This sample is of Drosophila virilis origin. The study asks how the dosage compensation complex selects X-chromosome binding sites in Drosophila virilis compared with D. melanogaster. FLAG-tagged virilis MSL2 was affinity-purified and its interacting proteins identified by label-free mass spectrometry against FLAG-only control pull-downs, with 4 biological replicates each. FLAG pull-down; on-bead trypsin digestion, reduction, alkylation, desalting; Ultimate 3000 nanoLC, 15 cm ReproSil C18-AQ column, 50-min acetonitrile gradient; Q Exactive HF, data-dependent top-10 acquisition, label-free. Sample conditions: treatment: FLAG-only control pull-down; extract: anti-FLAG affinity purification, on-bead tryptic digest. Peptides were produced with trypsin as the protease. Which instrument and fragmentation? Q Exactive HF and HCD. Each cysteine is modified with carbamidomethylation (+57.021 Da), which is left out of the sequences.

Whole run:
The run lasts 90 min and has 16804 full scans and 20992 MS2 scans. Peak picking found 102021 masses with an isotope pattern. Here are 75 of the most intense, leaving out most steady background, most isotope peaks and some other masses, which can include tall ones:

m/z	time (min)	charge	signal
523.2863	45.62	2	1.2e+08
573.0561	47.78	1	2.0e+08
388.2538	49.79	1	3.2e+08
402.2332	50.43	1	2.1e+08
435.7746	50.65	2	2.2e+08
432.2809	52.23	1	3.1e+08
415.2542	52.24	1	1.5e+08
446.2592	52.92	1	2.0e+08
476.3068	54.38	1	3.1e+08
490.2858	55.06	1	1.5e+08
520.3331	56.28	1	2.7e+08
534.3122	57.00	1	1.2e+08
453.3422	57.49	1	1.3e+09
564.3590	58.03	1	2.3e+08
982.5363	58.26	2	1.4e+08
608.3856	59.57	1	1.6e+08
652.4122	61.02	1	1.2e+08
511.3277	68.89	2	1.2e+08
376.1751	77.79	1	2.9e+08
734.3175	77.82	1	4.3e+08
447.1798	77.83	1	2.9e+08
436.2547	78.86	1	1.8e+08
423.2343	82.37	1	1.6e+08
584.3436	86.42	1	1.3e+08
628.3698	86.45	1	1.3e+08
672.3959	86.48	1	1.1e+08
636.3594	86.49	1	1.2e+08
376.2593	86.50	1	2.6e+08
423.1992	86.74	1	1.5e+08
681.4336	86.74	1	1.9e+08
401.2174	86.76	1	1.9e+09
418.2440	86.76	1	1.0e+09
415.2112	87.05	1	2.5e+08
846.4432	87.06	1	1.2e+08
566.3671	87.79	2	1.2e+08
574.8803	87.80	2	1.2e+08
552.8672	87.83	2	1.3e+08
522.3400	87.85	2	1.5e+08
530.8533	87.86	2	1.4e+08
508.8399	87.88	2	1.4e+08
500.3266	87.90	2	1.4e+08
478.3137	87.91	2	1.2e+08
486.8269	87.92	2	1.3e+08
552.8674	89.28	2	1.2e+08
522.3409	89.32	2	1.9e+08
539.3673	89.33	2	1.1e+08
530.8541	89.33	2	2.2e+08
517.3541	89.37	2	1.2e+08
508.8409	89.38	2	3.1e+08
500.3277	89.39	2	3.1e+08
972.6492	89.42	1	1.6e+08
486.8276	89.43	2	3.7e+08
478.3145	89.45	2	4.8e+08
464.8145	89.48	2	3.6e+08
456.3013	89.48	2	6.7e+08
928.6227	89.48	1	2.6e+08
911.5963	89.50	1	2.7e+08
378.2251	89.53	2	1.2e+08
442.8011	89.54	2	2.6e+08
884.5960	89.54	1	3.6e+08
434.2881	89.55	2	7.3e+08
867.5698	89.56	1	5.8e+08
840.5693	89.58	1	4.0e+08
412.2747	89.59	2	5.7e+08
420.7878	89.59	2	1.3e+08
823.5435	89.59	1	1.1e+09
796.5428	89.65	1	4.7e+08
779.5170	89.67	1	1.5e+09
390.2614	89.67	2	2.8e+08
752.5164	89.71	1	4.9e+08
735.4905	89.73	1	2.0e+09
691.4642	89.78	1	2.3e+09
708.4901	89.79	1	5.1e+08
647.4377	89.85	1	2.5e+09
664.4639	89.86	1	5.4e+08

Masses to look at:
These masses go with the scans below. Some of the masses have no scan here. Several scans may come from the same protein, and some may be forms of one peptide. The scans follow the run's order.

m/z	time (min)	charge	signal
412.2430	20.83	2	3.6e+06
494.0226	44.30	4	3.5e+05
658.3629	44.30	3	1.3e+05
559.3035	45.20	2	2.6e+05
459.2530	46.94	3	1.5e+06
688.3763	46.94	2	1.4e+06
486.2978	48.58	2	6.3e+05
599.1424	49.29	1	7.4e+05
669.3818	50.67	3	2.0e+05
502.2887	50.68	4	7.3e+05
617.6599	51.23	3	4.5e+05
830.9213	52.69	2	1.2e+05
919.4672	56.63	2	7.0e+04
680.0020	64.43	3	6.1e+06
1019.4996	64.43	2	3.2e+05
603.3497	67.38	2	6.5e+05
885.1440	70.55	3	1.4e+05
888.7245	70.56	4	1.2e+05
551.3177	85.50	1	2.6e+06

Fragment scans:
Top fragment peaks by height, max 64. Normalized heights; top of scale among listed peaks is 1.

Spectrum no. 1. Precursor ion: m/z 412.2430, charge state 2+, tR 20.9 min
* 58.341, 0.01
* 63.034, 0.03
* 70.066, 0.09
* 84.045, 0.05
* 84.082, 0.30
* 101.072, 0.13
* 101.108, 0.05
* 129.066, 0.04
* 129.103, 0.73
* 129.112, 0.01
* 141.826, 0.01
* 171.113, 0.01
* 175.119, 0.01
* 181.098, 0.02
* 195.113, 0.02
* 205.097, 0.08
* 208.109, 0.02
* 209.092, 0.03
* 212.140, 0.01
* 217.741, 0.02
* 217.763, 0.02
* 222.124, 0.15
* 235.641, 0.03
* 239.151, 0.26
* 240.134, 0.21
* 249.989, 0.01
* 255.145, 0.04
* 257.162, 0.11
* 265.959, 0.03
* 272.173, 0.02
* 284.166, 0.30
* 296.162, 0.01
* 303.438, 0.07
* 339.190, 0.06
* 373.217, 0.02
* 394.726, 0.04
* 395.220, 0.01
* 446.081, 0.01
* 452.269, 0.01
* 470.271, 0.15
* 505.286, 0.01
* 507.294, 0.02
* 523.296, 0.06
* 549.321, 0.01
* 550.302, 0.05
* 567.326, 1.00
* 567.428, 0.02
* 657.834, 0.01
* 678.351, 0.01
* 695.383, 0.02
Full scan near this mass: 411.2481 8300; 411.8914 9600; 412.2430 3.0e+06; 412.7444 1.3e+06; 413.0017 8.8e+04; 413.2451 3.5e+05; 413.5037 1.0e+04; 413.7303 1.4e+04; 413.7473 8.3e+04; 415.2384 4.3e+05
Best match: KQPPTPR
Confidence in the match: 99%
Ion assignments:
| m/z | ion |
|---|---|
| 175.119 | y1 |
| 272.173 | y2 |
| 373.217 | y3 |
| 470.271 | y4 |
| 235.641 | y4(2+) |
| 567.326 | y5 |
| 284.166 | y5(2+) |
| 695.383 | y6 |
| 257.162 | b2 |
| 255.145 | y2-NH3 |
| 549.321 | y5-H2O |
| 550.302 | y5-NH3 |
| 678.351 | y6-NH3 |
| 339.190 | y6-H2O(2+) |
| 239.151 | b2-H2O |
| 240.134 | b2-NH3 |
| 101.108 | a1 |
| 195.113 | int(PP) |
| 296.162 | int(PPT) |
| 70.066 | P immonium |
| 84.045 | Q-NH3 immonium |
| 84.082 | K-NH3 immonium |
| 101.072 | Q immonium |

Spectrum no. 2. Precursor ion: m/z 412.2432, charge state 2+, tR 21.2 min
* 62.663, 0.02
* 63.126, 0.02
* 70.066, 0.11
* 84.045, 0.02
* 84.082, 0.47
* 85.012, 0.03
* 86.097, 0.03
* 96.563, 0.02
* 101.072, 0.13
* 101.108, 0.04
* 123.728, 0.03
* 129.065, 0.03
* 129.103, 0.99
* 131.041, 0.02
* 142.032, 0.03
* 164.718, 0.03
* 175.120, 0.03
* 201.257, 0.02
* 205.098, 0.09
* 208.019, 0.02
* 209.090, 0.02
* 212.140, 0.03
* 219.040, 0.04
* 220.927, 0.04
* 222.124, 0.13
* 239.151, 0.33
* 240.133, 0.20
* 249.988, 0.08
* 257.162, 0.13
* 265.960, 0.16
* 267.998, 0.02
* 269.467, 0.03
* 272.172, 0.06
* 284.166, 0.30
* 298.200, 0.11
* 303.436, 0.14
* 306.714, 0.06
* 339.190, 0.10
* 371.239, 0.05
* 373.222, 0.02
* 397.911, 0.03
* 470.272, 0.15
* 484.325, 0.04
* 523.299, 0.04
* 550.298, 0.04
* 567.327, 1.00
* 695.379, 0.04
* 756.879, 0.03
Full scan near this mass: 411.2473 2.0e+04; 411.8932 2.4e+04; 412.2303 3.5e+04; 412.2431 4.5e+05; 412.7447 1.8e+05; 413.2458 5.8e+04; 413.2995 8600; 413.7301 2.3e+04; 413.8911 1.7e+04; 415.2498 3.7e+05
Same precursor as scan 1 and at about the same time. Shared peaks include that scan's b2, y1, y2, y3, y4, y5, y5(2+) and y6.
Best match: KQPPTPR
Confidence in the match: 99%
Ion assignments:
| m/z | ion |
|---|---|
| 175.120 | y1 |
| 272.172 | y2 |
| 373.222 | y3 |
| 470.272 | y4 |
| 567.327 | y5 |
| 284.166 | y5(2+) |
| 695.379 | y6 |
| 257.162 | b2 |
| 550.298 | y5-NH3 |
| 339.190 | y6-H2O(2+) |
| 239.151 | b2-H2O |
| 240.133 | b2-NH3 |
| 101.108 | a1 |
| 70.066 | P immonium |
| 84.045 | Q-NH3 immonium |
| 84.082 | K-NH3 immonium |
| 101.072 | Q immonium |

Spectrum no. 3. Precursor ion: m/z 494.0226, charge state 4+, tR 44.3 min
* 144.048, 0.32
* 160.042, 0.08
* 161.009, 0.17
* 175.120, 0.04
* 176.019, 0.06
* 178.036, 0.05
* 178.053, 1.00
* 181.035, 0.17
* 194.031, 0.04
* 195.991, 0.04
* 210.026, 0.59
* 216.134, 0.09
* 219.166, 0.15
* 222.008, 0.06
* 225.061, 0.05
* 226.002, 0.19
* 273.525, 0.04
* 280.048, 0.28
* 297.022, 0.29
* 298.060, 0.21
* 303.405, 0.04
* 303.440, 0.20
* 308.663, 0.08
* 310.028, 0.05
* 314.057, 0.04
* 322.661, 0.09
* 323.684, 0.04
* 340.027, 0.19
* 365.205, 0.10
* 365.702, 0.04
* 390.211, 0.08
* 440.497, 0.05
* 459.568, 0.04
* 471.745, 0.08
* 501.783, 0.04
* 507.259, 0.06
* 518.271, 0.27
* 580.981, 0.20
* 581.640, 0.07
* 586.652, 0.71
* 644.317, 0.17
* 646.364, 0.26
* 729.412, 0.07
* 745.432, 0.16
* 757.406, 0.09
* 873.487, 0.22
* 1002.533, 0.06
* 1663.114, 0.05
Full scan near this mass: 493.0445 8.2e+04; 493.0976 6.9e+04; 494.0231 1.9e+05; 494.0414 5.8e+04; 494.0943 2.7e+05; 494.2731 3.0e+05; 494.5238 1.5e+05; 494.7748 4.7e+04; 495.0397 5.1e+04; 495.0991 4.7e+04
Best match: SKPERNFIQGAVKQNTR
Confidence in the match: 90%
Ion assignments:
| m/z | ion |
|---|---|
| 175.120 | y1 |
| 390.211 | y3 |
| 518.271 | y4 |
| 646.364 | y5 |
| 323.684 | y5(2+) |
| 745.432 | y6 |
| 873.487 | y8 |
| 586.652 | y15(3+) |
| 216.134 | b2 |
| 757.406 | y13-H2O(2+) |
| 644.317 | int(PERNF) |

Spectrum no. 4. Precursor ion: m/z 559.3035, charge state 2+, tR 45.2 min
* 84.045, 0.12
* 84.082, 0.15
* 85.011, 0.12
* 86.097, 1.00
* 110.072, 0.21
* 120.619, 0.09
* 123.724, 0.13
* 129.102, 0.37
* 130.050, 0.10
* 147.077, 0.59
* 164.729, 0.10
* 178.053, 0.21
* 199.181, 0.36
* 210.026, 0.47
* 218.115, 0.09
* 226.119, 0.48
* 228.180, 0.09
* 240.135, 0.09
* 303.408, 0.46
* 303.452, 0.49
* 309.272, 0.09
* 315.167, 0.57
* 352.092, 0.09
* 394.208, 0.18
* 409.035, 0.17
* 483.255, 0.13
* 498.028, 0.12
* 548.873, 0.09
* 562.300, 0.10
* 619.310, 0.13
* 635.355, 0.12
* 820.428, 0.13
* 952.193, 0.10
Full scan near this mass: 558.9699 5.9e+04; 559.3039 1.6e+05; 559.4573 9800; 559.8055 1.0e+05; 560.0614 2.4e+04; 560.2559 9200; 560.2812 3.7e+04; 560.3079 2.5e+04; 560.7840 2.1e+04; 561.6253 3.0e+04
Best match: LAPQPQPAPAQ
Confidence in the match: 75%
Ion assignments:
| m/z | ion |
|---|---|
| 147.077 | y1 |
| 218.115 | y2 |
| 315.167 | y3 |
| 483.255 | y5 |
| 635.355 | b6 |
| 130.050 | y1-NH3 |
| 240.135 | int(APA) |
| 394.208 | int(APQP) |
| 562.300 | int(PQPAPA) |
| 84.045 | Q-NH3 immonium |
| 86.097 | L/I immonium |

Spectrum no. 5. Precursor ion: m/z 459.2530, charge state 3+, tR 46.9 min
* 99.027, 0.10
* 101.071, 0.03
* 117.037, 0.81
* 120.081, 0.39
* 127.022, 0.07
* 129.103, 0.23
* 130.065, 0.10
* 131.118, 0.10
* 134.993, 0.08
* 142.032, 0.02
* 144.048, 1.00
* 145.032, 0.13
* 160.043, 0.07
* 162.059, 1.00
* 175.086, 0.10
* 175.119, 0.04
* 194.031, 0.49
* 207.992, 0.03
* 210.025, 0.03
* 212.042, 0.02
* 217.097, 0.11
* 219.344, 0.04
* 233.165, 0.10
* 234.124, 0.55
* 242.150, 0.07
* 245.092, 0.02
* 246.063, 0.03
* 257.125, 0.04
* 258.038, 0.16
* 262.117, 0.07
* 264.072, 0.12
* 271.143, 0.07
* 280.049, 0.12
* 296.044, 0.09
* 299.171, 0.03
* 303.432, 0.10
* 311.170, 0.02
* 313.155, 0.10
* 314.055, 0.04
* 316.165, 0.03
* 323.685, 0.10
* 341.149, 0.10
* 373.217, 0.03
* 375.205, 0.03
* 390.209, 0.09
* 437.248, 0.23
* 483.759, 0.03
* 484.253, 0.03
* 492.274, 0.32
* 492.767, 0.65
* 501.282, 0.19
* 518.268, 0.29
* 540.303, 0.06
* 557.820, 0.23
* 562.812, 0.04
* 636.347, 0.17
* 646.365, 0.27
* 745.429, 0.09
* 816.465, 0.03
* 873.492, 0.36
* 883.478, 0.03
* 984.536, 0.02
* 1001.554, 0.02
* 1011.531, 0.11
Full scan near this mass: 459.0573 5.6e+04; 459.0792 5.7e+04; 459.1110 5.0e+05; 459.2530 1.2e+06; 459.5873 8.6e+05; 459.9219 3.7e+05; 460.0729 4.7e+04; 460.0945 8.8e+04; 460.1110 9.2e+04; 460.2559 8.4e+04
Relative to scan 3, the neutral mass is about 597.32 Da lighter. Recurring here: scan 3's y1, y3, y4, y5, y5(2+), y6 and y8.
Best match: NFIQGAVKQNTR
Confidence in the match: 99%
Ion assignments:
| m/z | ion |
|---|---|
| 175.119 | y1 |
| 390.209 | y3 |
| 518.268 | y4 |
| 646.365 | y5 |
| 323.685 | y5(2+) |
| 745.429 | y6 |
| 373.217 | y6(2+) |
| 816.465 | y7 |
| 873.492 | y8 |
| 437.248 | y8(2+) |
| 1001.554 | y9 |
| 501.282 | y9(2+) |
| 557.820 | y10(2+) |
| 262.117 | b2 |
| 375.205 | b3 |
| 984.536 | y9-NH3 |
| 492.274 | y9-H2O(2+) |
| 492.767 | y9-NH3(2+) |
| 245.092 | b2-NH3 |
| 234.124 | a2 |
| 257.125 | int(QGA) |
| 299.171 | int(IQG) |
| 101.071 | Q immonium |
| 120.081 | F immonium |

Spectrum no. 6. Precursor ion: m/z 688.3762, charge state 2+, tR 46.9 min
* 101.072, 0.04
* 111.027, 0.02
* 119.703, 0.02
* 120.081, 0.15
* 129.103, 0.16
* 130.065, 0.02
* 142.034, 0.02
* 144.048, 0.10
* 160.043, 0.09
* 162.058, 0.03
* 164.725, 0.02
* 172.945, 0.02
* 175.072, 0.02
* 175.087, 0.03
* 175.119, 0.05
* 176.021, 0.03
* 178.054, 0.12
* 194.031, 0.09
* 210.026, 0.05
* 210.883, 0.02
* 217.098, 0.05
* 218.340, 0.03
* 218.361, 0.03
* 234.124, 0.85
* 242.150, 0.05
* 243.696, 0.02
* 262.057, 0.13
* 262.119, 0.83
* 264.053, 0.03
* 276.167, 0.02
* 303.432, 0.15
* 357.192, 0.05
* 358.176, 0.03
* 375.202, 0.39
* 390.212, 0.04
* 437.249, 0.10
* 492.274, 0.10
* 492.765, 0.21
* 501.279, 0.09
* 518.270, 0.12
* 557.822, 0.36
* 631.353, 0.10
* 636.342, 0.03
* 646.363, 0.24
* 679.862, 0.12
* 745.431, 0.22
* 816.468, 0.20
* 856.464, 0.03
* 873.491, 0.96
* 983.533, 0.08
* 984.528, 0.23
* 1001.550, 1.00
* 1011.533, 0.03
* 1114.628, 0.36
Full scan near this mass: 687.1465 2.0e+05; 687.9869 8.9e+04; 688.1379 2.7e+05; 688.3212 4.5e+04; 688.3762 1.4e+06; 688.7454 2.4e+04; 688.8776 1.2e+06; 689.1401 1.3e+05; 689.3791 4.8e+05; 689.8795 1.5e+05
The same neutral mass as scan 5, at another charge and at about the same time. Shared peaks include scan 5's y5, y6, y7, y8, y8(2+), y9, y9(2+) and y10(2+).
Best match: NFIQGAVKQNTR
Confidence in the match: 99%
Ion assignments:
| m/z | ion |
|---|---|
| 175.119 | y1 |
| 276.167 | y2 |
| 390.212 | y3 |
| 518.270 | y4 |
| 646.363 | y5 |
| 745.431 | y6 |
| 816.468 | y7 |
| 873.491 | y8 |
| 437.249 | y8(2+) |
| 1001.550 | y9 |
| 501.279 | y9(2+) |
| 1114.628 | y10 |
| 557.822 | y10(2+) |
| 631.353 | y11(2+) |
| 262.119 | b2 |
| 375.202 | b3 |
| 856.464 | y8-NH3 |
| 983.533 | y9-H2O |
| 984.528 | y9-NH3 |
| 492.274 | y9-H2O(2+) |
| 492.765 | y9-NH3(2+) |
| 357.192 | b3-H2O |
| 358.176 | b3-NH3 |
| 234.124 | a2 |
| 679.862 | prec-NH3(2+) |
| 242.150 | int(IQ) |
| 101.072 | Q immonium |
| 120.081 | F immonium |

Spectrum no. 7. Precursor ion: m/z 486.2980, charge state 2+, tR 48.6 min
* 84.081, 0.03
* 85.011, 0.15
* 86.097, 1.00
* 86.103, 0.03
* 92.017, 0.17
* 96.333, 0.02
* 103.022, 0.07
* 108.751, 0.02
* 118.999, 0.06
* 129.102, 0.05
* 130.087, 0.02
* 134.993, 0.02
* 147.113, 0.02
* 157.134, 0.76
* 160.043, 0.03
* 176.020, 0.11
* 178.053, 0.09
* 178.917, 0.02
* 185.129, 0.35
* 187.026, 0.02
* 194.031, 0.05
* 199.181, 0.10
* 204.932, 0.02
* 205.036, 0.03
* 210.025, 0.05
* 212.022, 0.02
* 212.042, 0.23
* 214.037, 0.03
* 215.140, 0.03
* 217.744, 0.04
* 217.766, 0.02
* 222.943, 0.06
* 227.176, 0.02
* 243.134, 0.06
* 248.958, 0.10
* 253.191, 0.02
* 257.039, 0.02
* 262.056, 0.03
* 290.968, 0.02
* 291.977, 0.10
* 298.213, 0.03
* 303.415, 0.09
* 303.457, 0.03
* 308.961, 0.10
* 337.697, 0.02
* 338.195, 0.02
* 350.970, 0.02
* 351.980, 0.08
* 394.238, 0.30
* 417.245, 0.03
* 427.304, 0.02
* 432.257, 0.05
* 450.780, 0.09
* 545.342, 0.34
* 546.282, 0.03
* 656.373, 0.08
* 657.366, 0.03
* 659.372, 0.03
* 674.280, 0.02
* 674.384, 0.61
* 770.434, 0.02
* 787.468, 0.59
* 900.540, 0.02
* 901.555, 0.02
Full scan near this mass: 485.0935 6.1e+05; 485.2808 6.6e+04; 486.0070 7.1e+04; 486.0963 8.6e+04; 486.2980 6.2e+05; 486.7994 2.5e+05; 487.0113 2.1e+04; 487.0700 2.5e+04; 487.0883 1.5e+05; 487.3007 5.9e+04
Best match: ALIELREK
Confidence in the match: 99%
Ion assignments:
| m/z | ion |
|---|---|
| 147.113 | y1 |
| 432.257 | y3 |
| 545.342 | y4 |
| 674.384 | y5 |
| 337.697 | y5(2+) |
| 787.468 | y6 |
| 394.238 | y6(2+) |
| 450.780 | y7(2+) |
| 185.129 | b2 |
| 298.213 | b3 |
| 129.102 | y1-H2O |
| 130.087 | y1-NH3 |
| 656.373 | y5-H2O |
| 770.434 | y6-NH3 |
| 157.134 | a2 |
| 199.181 | int(LI-CO) |
| 215.140 | int(IE-CO) |
| 227.176 | int(LI) |
| 243.134 | int(IE) |
| 84.081 | K-NH3 immonium |
| 86.097 | L/I immonium |

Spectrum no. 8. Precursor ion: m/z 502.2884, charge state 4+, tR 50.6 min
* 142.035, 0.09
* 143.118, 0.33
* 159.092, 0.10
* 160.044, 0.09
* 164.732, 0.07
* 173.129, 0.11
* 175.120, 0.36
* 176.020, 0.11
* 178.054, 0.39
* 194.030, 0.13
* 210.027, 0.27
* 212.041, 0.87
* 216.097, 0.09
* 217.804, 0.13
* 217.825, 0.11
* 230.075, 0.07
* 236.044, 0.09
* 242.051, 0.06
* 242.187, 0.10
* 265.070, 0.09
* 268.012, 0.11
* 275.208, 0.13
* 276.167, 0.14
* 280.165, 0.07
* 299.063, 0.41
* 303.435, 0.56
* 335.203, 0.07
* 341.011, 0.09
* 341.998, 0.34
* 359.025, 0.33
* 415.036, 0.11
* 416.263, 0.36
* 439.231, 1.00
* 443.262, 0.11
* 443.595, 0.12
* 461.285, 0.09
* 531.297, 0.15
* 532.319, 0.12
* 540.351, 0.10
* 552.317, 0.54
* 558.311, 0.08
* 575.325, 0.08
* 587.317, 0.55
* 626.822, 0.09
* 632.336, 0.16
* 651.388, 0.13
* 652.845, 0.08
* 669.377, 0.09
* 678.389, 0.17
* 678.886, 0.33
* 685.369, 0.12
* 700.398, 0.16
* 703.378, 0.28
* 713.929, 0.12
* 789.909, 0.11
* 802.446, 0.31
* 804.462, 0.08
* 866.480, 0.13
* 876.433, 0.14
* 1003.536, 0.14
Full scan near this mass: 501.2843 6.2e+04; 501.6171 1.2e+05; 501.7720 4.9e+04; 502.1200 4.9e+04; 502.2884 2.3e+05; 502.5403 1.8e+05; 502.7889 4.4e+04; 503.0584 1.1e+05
Best match: GLIKQVVQHHSQVIYTR
Confidence in the match: 99%
Ion assignments:
| m/z | ion |
|---|---|
| 175.120 | y1 |
| 276.167 | y2 |
| 439.231 | y3 |
| 552.317 | y4 |
| 651.388 | y5 |
| 866.480 | y7 |
| 1003.536 | y8 |
| 540.351 | b5 |
| 335.203 | b9(3+) |
| 678.389 | b12(2+) |
| 669.377 | b12-H2O(2+) |
| 143.118 | a2 |

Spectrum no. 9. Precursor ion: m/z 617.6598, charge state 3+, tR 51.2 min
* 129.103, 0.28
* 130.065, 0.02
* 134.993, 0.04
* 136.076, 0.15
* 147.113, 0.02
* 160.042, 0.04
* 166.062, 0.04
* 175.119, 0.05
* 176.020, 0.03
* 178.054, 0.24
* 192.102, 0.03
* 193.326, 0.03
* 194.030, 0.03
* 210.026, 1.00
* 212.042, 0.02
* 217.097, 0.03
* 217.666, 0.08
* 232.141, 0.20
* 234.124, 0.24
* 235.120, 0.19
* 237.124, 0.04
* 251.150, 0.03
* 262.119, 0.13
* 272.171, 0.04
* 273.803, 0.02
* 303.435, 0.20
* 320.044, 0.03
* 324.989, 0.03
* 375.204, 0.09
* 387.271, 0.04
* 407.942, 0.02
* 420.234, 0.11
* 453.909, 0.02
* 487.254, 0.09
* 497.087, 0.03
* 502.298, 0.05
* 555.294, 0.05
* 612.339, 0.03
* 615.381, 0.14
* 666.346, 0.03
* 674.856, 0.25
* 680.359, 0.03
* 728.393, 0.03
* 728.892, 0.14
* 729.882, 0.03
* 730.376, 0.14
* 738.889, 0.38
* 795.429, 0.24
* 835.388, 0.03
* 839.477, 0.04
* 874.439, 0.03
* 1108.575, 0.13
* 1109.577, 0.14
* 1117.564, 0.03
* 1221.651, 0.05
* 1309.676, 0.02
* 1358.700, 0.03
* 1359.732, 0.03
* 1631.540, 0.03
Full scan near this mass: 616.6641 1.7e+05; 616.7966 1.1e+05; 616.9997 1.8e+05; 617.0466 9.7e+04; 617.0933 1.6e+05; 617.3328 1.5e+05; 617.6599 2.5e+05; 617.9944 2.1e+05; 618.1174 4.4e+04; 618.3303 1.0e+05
Compared with scan 6, the neutral mass is about 475.22 Da heavier. Shared peaks include that scan's b2, b3 and y1. Shifted by that mass, divided by the ion's charge: scan 6's y8(2+) to 674.856 (y12(2+) here), y9(2+) to 738.889 (y13(2+) here), y10(2+) to 795.429 (y14(2+) here).
Best match: NFIQGAVKQNTRFDGR
Confidence in the match: 90%
Ion assignments:
| m/z | ion |
|---|---|
| 175.119 | y1 |
| 232.141 | y2 |
| 674.856 | y12(2+) |
| 738.889 | y13(2+) |
| 795.429 | y14(2+) |
| 262.119 | b2 |
| 375.204 | b3 |
| 666.346 | y12-NH3(2+) |
| 729.882 | y13-H2O(2+) |
| 234.124 | a2 |
Probably mixed in: YTKPHIGPDSHLDLVR, 3+, precursor 616.66. Ions: y3 387.271, y4 502.298, y5 615.381, y7 839.477, y10 1108.575

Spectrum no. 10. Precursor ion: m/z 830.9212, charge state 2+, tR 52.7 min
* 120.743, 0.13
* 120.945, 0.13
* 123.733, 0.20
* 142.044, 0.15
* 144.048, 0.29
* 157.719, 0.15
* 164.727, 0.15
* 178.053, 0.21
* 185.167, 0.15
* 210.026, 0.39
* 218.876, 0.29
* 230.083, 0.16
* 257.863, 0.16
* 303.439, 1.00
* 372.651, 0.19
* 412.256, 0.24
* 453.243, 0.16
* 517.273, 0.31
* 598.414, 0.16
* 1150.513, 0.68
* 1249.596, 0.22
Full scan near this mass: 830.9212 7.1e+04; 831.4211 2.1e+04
Best match: VLAQVSCDIGTPSSAR
Confidence in the match: 60%
Ion assignments:
| m/z | ion |
|---|---|
| 517.273 | y5 |
| 1150.513 | y11 |
| 1249.596 | y12 |
| 412.256 | b4 |
| 185.167 | a2 |

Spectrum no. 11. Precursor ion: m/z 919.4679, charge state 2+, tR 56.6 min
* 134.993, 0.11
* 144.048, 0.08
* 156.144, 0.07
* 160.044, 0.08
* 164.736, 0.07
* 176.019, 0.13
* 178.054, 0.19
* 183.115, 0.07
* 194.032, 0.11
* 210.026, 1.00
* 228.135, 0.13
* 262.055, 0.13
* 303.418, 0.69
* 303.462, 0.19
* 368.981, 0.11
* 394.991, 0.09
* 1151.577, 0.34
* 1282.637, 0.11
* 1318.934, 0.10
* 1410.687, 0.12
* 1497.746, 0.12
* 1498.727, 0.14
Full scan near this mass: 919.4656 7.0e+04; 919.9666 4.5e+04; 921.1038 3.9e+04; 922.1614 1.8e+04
Best match: VGALSQMSTTNQGQFIR
Confidence in the match: 90%
Ion assignments:
| m/z | ion |
|---|---|
| 1151.577 | y10 |
| 1282.637 | y11 |
| 1410.687 | y12 |
| 228.135 | b3 |

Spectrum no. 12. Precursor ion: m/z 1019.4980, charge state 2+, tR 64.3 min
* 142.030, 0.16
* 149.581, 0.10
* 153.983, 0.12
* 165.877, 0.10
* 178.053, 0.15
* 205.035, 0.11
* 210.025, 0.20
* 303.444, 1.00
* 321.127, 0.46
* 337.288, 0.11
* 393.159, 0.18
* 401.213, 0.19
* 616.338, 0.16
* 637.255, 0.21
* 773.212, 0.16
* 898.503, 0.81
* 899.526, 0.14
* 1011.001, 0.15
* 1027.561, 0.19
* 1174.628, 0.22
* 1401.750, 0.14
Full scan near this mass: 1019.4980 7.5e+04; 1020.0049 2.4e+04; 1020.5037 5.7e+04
Best match: [Acetyl]-MFMNANLFEPGKSKPER
Confidence in the match: 90%
Ion assignments:
| m/z | ion |
|---|---|
| 401.213 | y3 |
| 616.338 | y5 |
| 898.503 | y8 |
| 1027.561 | y9 |
| 1174.628 | y10 |
| 1401.750 | y12 |
| 321.127 | b2 |
| 637.255 | b5 |
| 1011.001 | prec-NH3(2+) |
| 393.159 | int(FMN) |

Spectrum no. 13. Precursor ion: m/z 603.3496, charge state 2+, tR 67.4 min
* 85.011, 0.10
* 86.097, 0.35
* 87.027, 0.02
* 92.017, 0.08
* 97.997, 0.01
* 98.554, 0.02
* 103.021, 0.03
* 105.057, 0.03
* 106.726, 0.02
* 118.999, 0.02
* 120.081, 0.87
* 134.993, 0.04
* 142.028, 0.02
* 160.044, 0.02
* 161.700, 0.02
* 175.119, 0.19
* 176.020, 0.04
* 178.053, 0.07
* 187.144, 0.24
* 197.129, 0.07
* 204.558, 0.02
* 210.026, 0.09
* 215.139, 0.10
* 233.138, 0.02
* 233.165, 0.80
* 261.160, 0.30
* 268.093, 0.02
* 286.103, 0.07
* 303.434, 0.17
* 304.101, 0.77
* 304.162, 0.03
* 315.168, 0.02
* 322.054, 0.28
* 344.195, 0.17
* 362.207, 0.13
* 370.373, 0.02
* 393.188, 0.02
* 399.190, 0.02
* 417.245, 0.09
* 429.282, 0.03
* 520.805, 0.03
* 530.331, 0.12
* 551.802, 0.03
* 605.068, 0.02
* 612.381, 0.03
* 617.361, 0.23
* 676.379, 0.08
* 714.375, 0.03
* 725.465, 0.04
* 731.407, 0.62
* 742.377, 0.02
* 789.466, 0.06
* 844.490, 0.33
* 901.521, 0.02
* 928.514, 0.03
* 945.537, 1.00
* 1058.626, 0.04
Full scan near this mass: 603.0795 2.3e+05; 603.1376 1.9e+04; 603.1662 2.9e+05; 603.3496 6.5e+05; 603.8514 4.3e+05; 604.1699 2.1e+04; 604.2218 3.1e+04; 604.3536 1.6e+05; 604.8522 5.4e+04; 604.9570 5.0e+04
Best match: FLTLNSLLER
Confidence in the match: 99%
Ion assignments:
| m/z | ion |
|---|---|
| 175.119 | y1 |
| 304.162 | y2 |
| 417.245 | y3 |
| 530.331 | y4 |
| 617.361 | y5 |
| 731.407 | y6 |
| 844.490 | y7 |
| 945.537 | y8 |
| 1058.626 | y9 |
| 261.160 | b2 |
| 362.207 | b3 |
| 714.375 | y6-NH3 |
| 928.514 | y8-NH3 |
| 520.805 | y9-H2O(2+) |
| 344.195 | b3-H2O |
| 233.165 | a2 |
| 187.144 | int(LT-CO) |
| 197.129 | int(LT-H2O) |
| 215.139 | int(LT) |
| 315.168 | int(LNS) |
| 86.097 | L/I immonium |
| 120.081 | F immonium |

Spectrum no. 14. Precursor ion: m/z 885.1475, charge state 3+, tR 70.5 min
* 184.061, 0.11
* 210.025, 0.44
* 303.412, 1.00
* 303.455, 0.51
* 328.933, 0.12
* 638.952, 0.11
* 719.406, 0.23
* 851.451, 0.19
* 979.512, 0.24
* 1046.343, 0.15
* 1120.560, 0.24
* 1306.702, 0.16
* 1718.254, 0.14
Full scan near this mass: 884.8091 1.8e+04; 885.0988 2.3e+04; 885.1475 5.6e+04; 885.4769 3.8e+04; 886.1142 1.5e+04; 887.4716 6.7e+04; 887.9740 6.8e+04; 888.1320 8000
Best match: RQQPNQVAGLVDLLNESAPQLSFK via the M+1 peak
Confidence in the match: 60%
Ion assignments:
| m/z | ion |
|---|---|
| 719.406 | y6 |
| 1120.560 | y10 |
| 851.451 | b7 |
| 979.512 | b9 |
| 1306.702 | b12 |

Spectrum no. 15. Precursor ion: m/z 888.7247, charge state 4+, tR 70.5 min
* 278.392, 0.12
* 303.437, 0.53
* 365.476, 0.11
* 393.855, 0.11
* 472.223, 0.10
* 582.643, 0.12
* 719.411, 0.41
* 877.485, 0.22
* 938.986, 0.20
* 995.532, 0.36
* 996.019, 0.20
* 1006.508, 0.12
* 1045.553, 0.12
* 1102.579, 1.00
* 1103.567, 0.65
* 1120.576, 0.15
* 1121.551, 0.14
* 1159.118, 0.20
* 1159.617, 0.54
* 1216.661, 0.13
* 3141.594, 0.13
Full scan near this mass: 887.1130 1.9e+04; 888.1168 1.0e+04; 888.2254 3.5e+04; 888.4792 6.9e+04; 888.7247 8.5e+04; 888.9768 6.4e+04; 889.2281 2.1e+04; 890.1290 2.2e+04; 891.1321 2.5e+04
Best match: ALELDAERRQQPNQVAGLVDLLNESAPQLSFK via the M+2 peak
Confidence in the match: 85%
Close rivals: ALELDAERRQQPNQVAGLVDLLN[Deamidated]ESAPQLSFK via the M+1 peak - 5%
Ion assignments for the first candidate:
| m/z | ion |
|---|---|
| 719.411 | y6 |
| 877.485 | y8 |
| 1006.508 | y9 |
| 1120.576 | y10 |
| 938.986 | b17(2+) |
| 995.532 | b18(2+) |
| 1102.579 | b20(2+) |
| 1159.118 | b21(2+) |
| 1159.617 | b21(2+) isotope |

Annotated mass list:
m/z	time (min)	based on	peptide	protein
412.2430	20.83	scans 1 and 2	KQPPTPR	Exosome complex component RRP45 (B4LC44)
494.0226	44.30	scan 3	SKPERNFIQGAVKQNTR	Exosome complex component RRP45 (B4LC44)
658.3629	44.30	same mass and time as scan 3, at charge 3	SKPERNFIQGAVKQNTR	Exosome complex component RRP45 (B4LC44)
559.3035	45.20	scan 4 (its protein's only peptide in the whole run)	LAPQPQPAPAQ (uncertain)	Uncharacterized protein, isoform A (B4LRM5), if the peptide is right (rests on one peptide)
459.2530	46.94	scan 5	NFIQGAVKQNTR	Exosome complex component RRP45 (B4LC44)
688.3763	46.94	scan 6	NFIQGAVKQNTR	Exosome complex component RRP45 (B4LC44)
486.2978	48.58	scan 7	ALIELREK	40S ribosomal protein S25 (B4M472)
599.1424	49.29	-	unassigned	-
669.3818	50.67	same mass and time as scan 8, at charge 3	GLIKQVVQHHSQVIYTR	40S ribosomal protein S25 (B4M472)
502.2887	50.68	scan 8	GLIKQVVQHHSQVIYTR	40S ribosomal protein S25 (B4M472)
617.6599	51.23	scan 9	NFIQGAVKQNTRFDGR	Exosome complex component RRP45 (B4LC44)
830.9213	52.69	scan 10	VLAQVSCDIGTPSSAR (uncertain)	Exosome complex component RRP45 (B4LC44), if the peptide is right
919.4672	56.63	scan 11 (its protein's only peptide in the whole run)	VGALSQMSTTNQGQFIR	Transcription factor (B4LMQ2) (rests on one peptide)
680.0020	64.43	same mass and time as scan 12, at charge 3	[Acetyl]-MFMNANLFEPGKSKPER	Exosome complex component RRP45 (B4LC44)
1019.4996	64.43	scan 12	[Acetyl]-MFMNANLFEPGKSKPER	Exosome complex component RRP45 (B4LC44)
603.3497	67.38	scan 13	FLTLNSLLER	Exosome complex component RRP45 (B4LC44)
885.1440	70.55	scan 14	RQQPNQVAGLVDLLNESAPQLSFK via the M+1 peak (uncertain)	Exosome complex component RRP45 (B4LC44), if the peptide is right
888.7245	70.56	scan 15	ALELDAERRQQPNQVAGLVDLLNESAPQLSFK via the M+2 peak	Exosome complex component RRP45 (B4LC44)
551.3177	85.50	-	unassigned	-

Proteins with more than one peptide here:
- Scans 1, 2, 3, 5, 6, 9, 12, 13 and 15: 7 peptides of Exosome complex component RRP45 (Dvir\GJ11305, B4LC44). These scans cover residues 1-33, 105-114, 274-305 and 402-408 of its 423 residues. Scans 10 and 14 may belong here too.
- Scans 7 and 8: 2 peptides of 40S ribosomal protein S25 (Dvir\GJ10295, B4M472). These scans cover residues 86-110 of its 117 residues.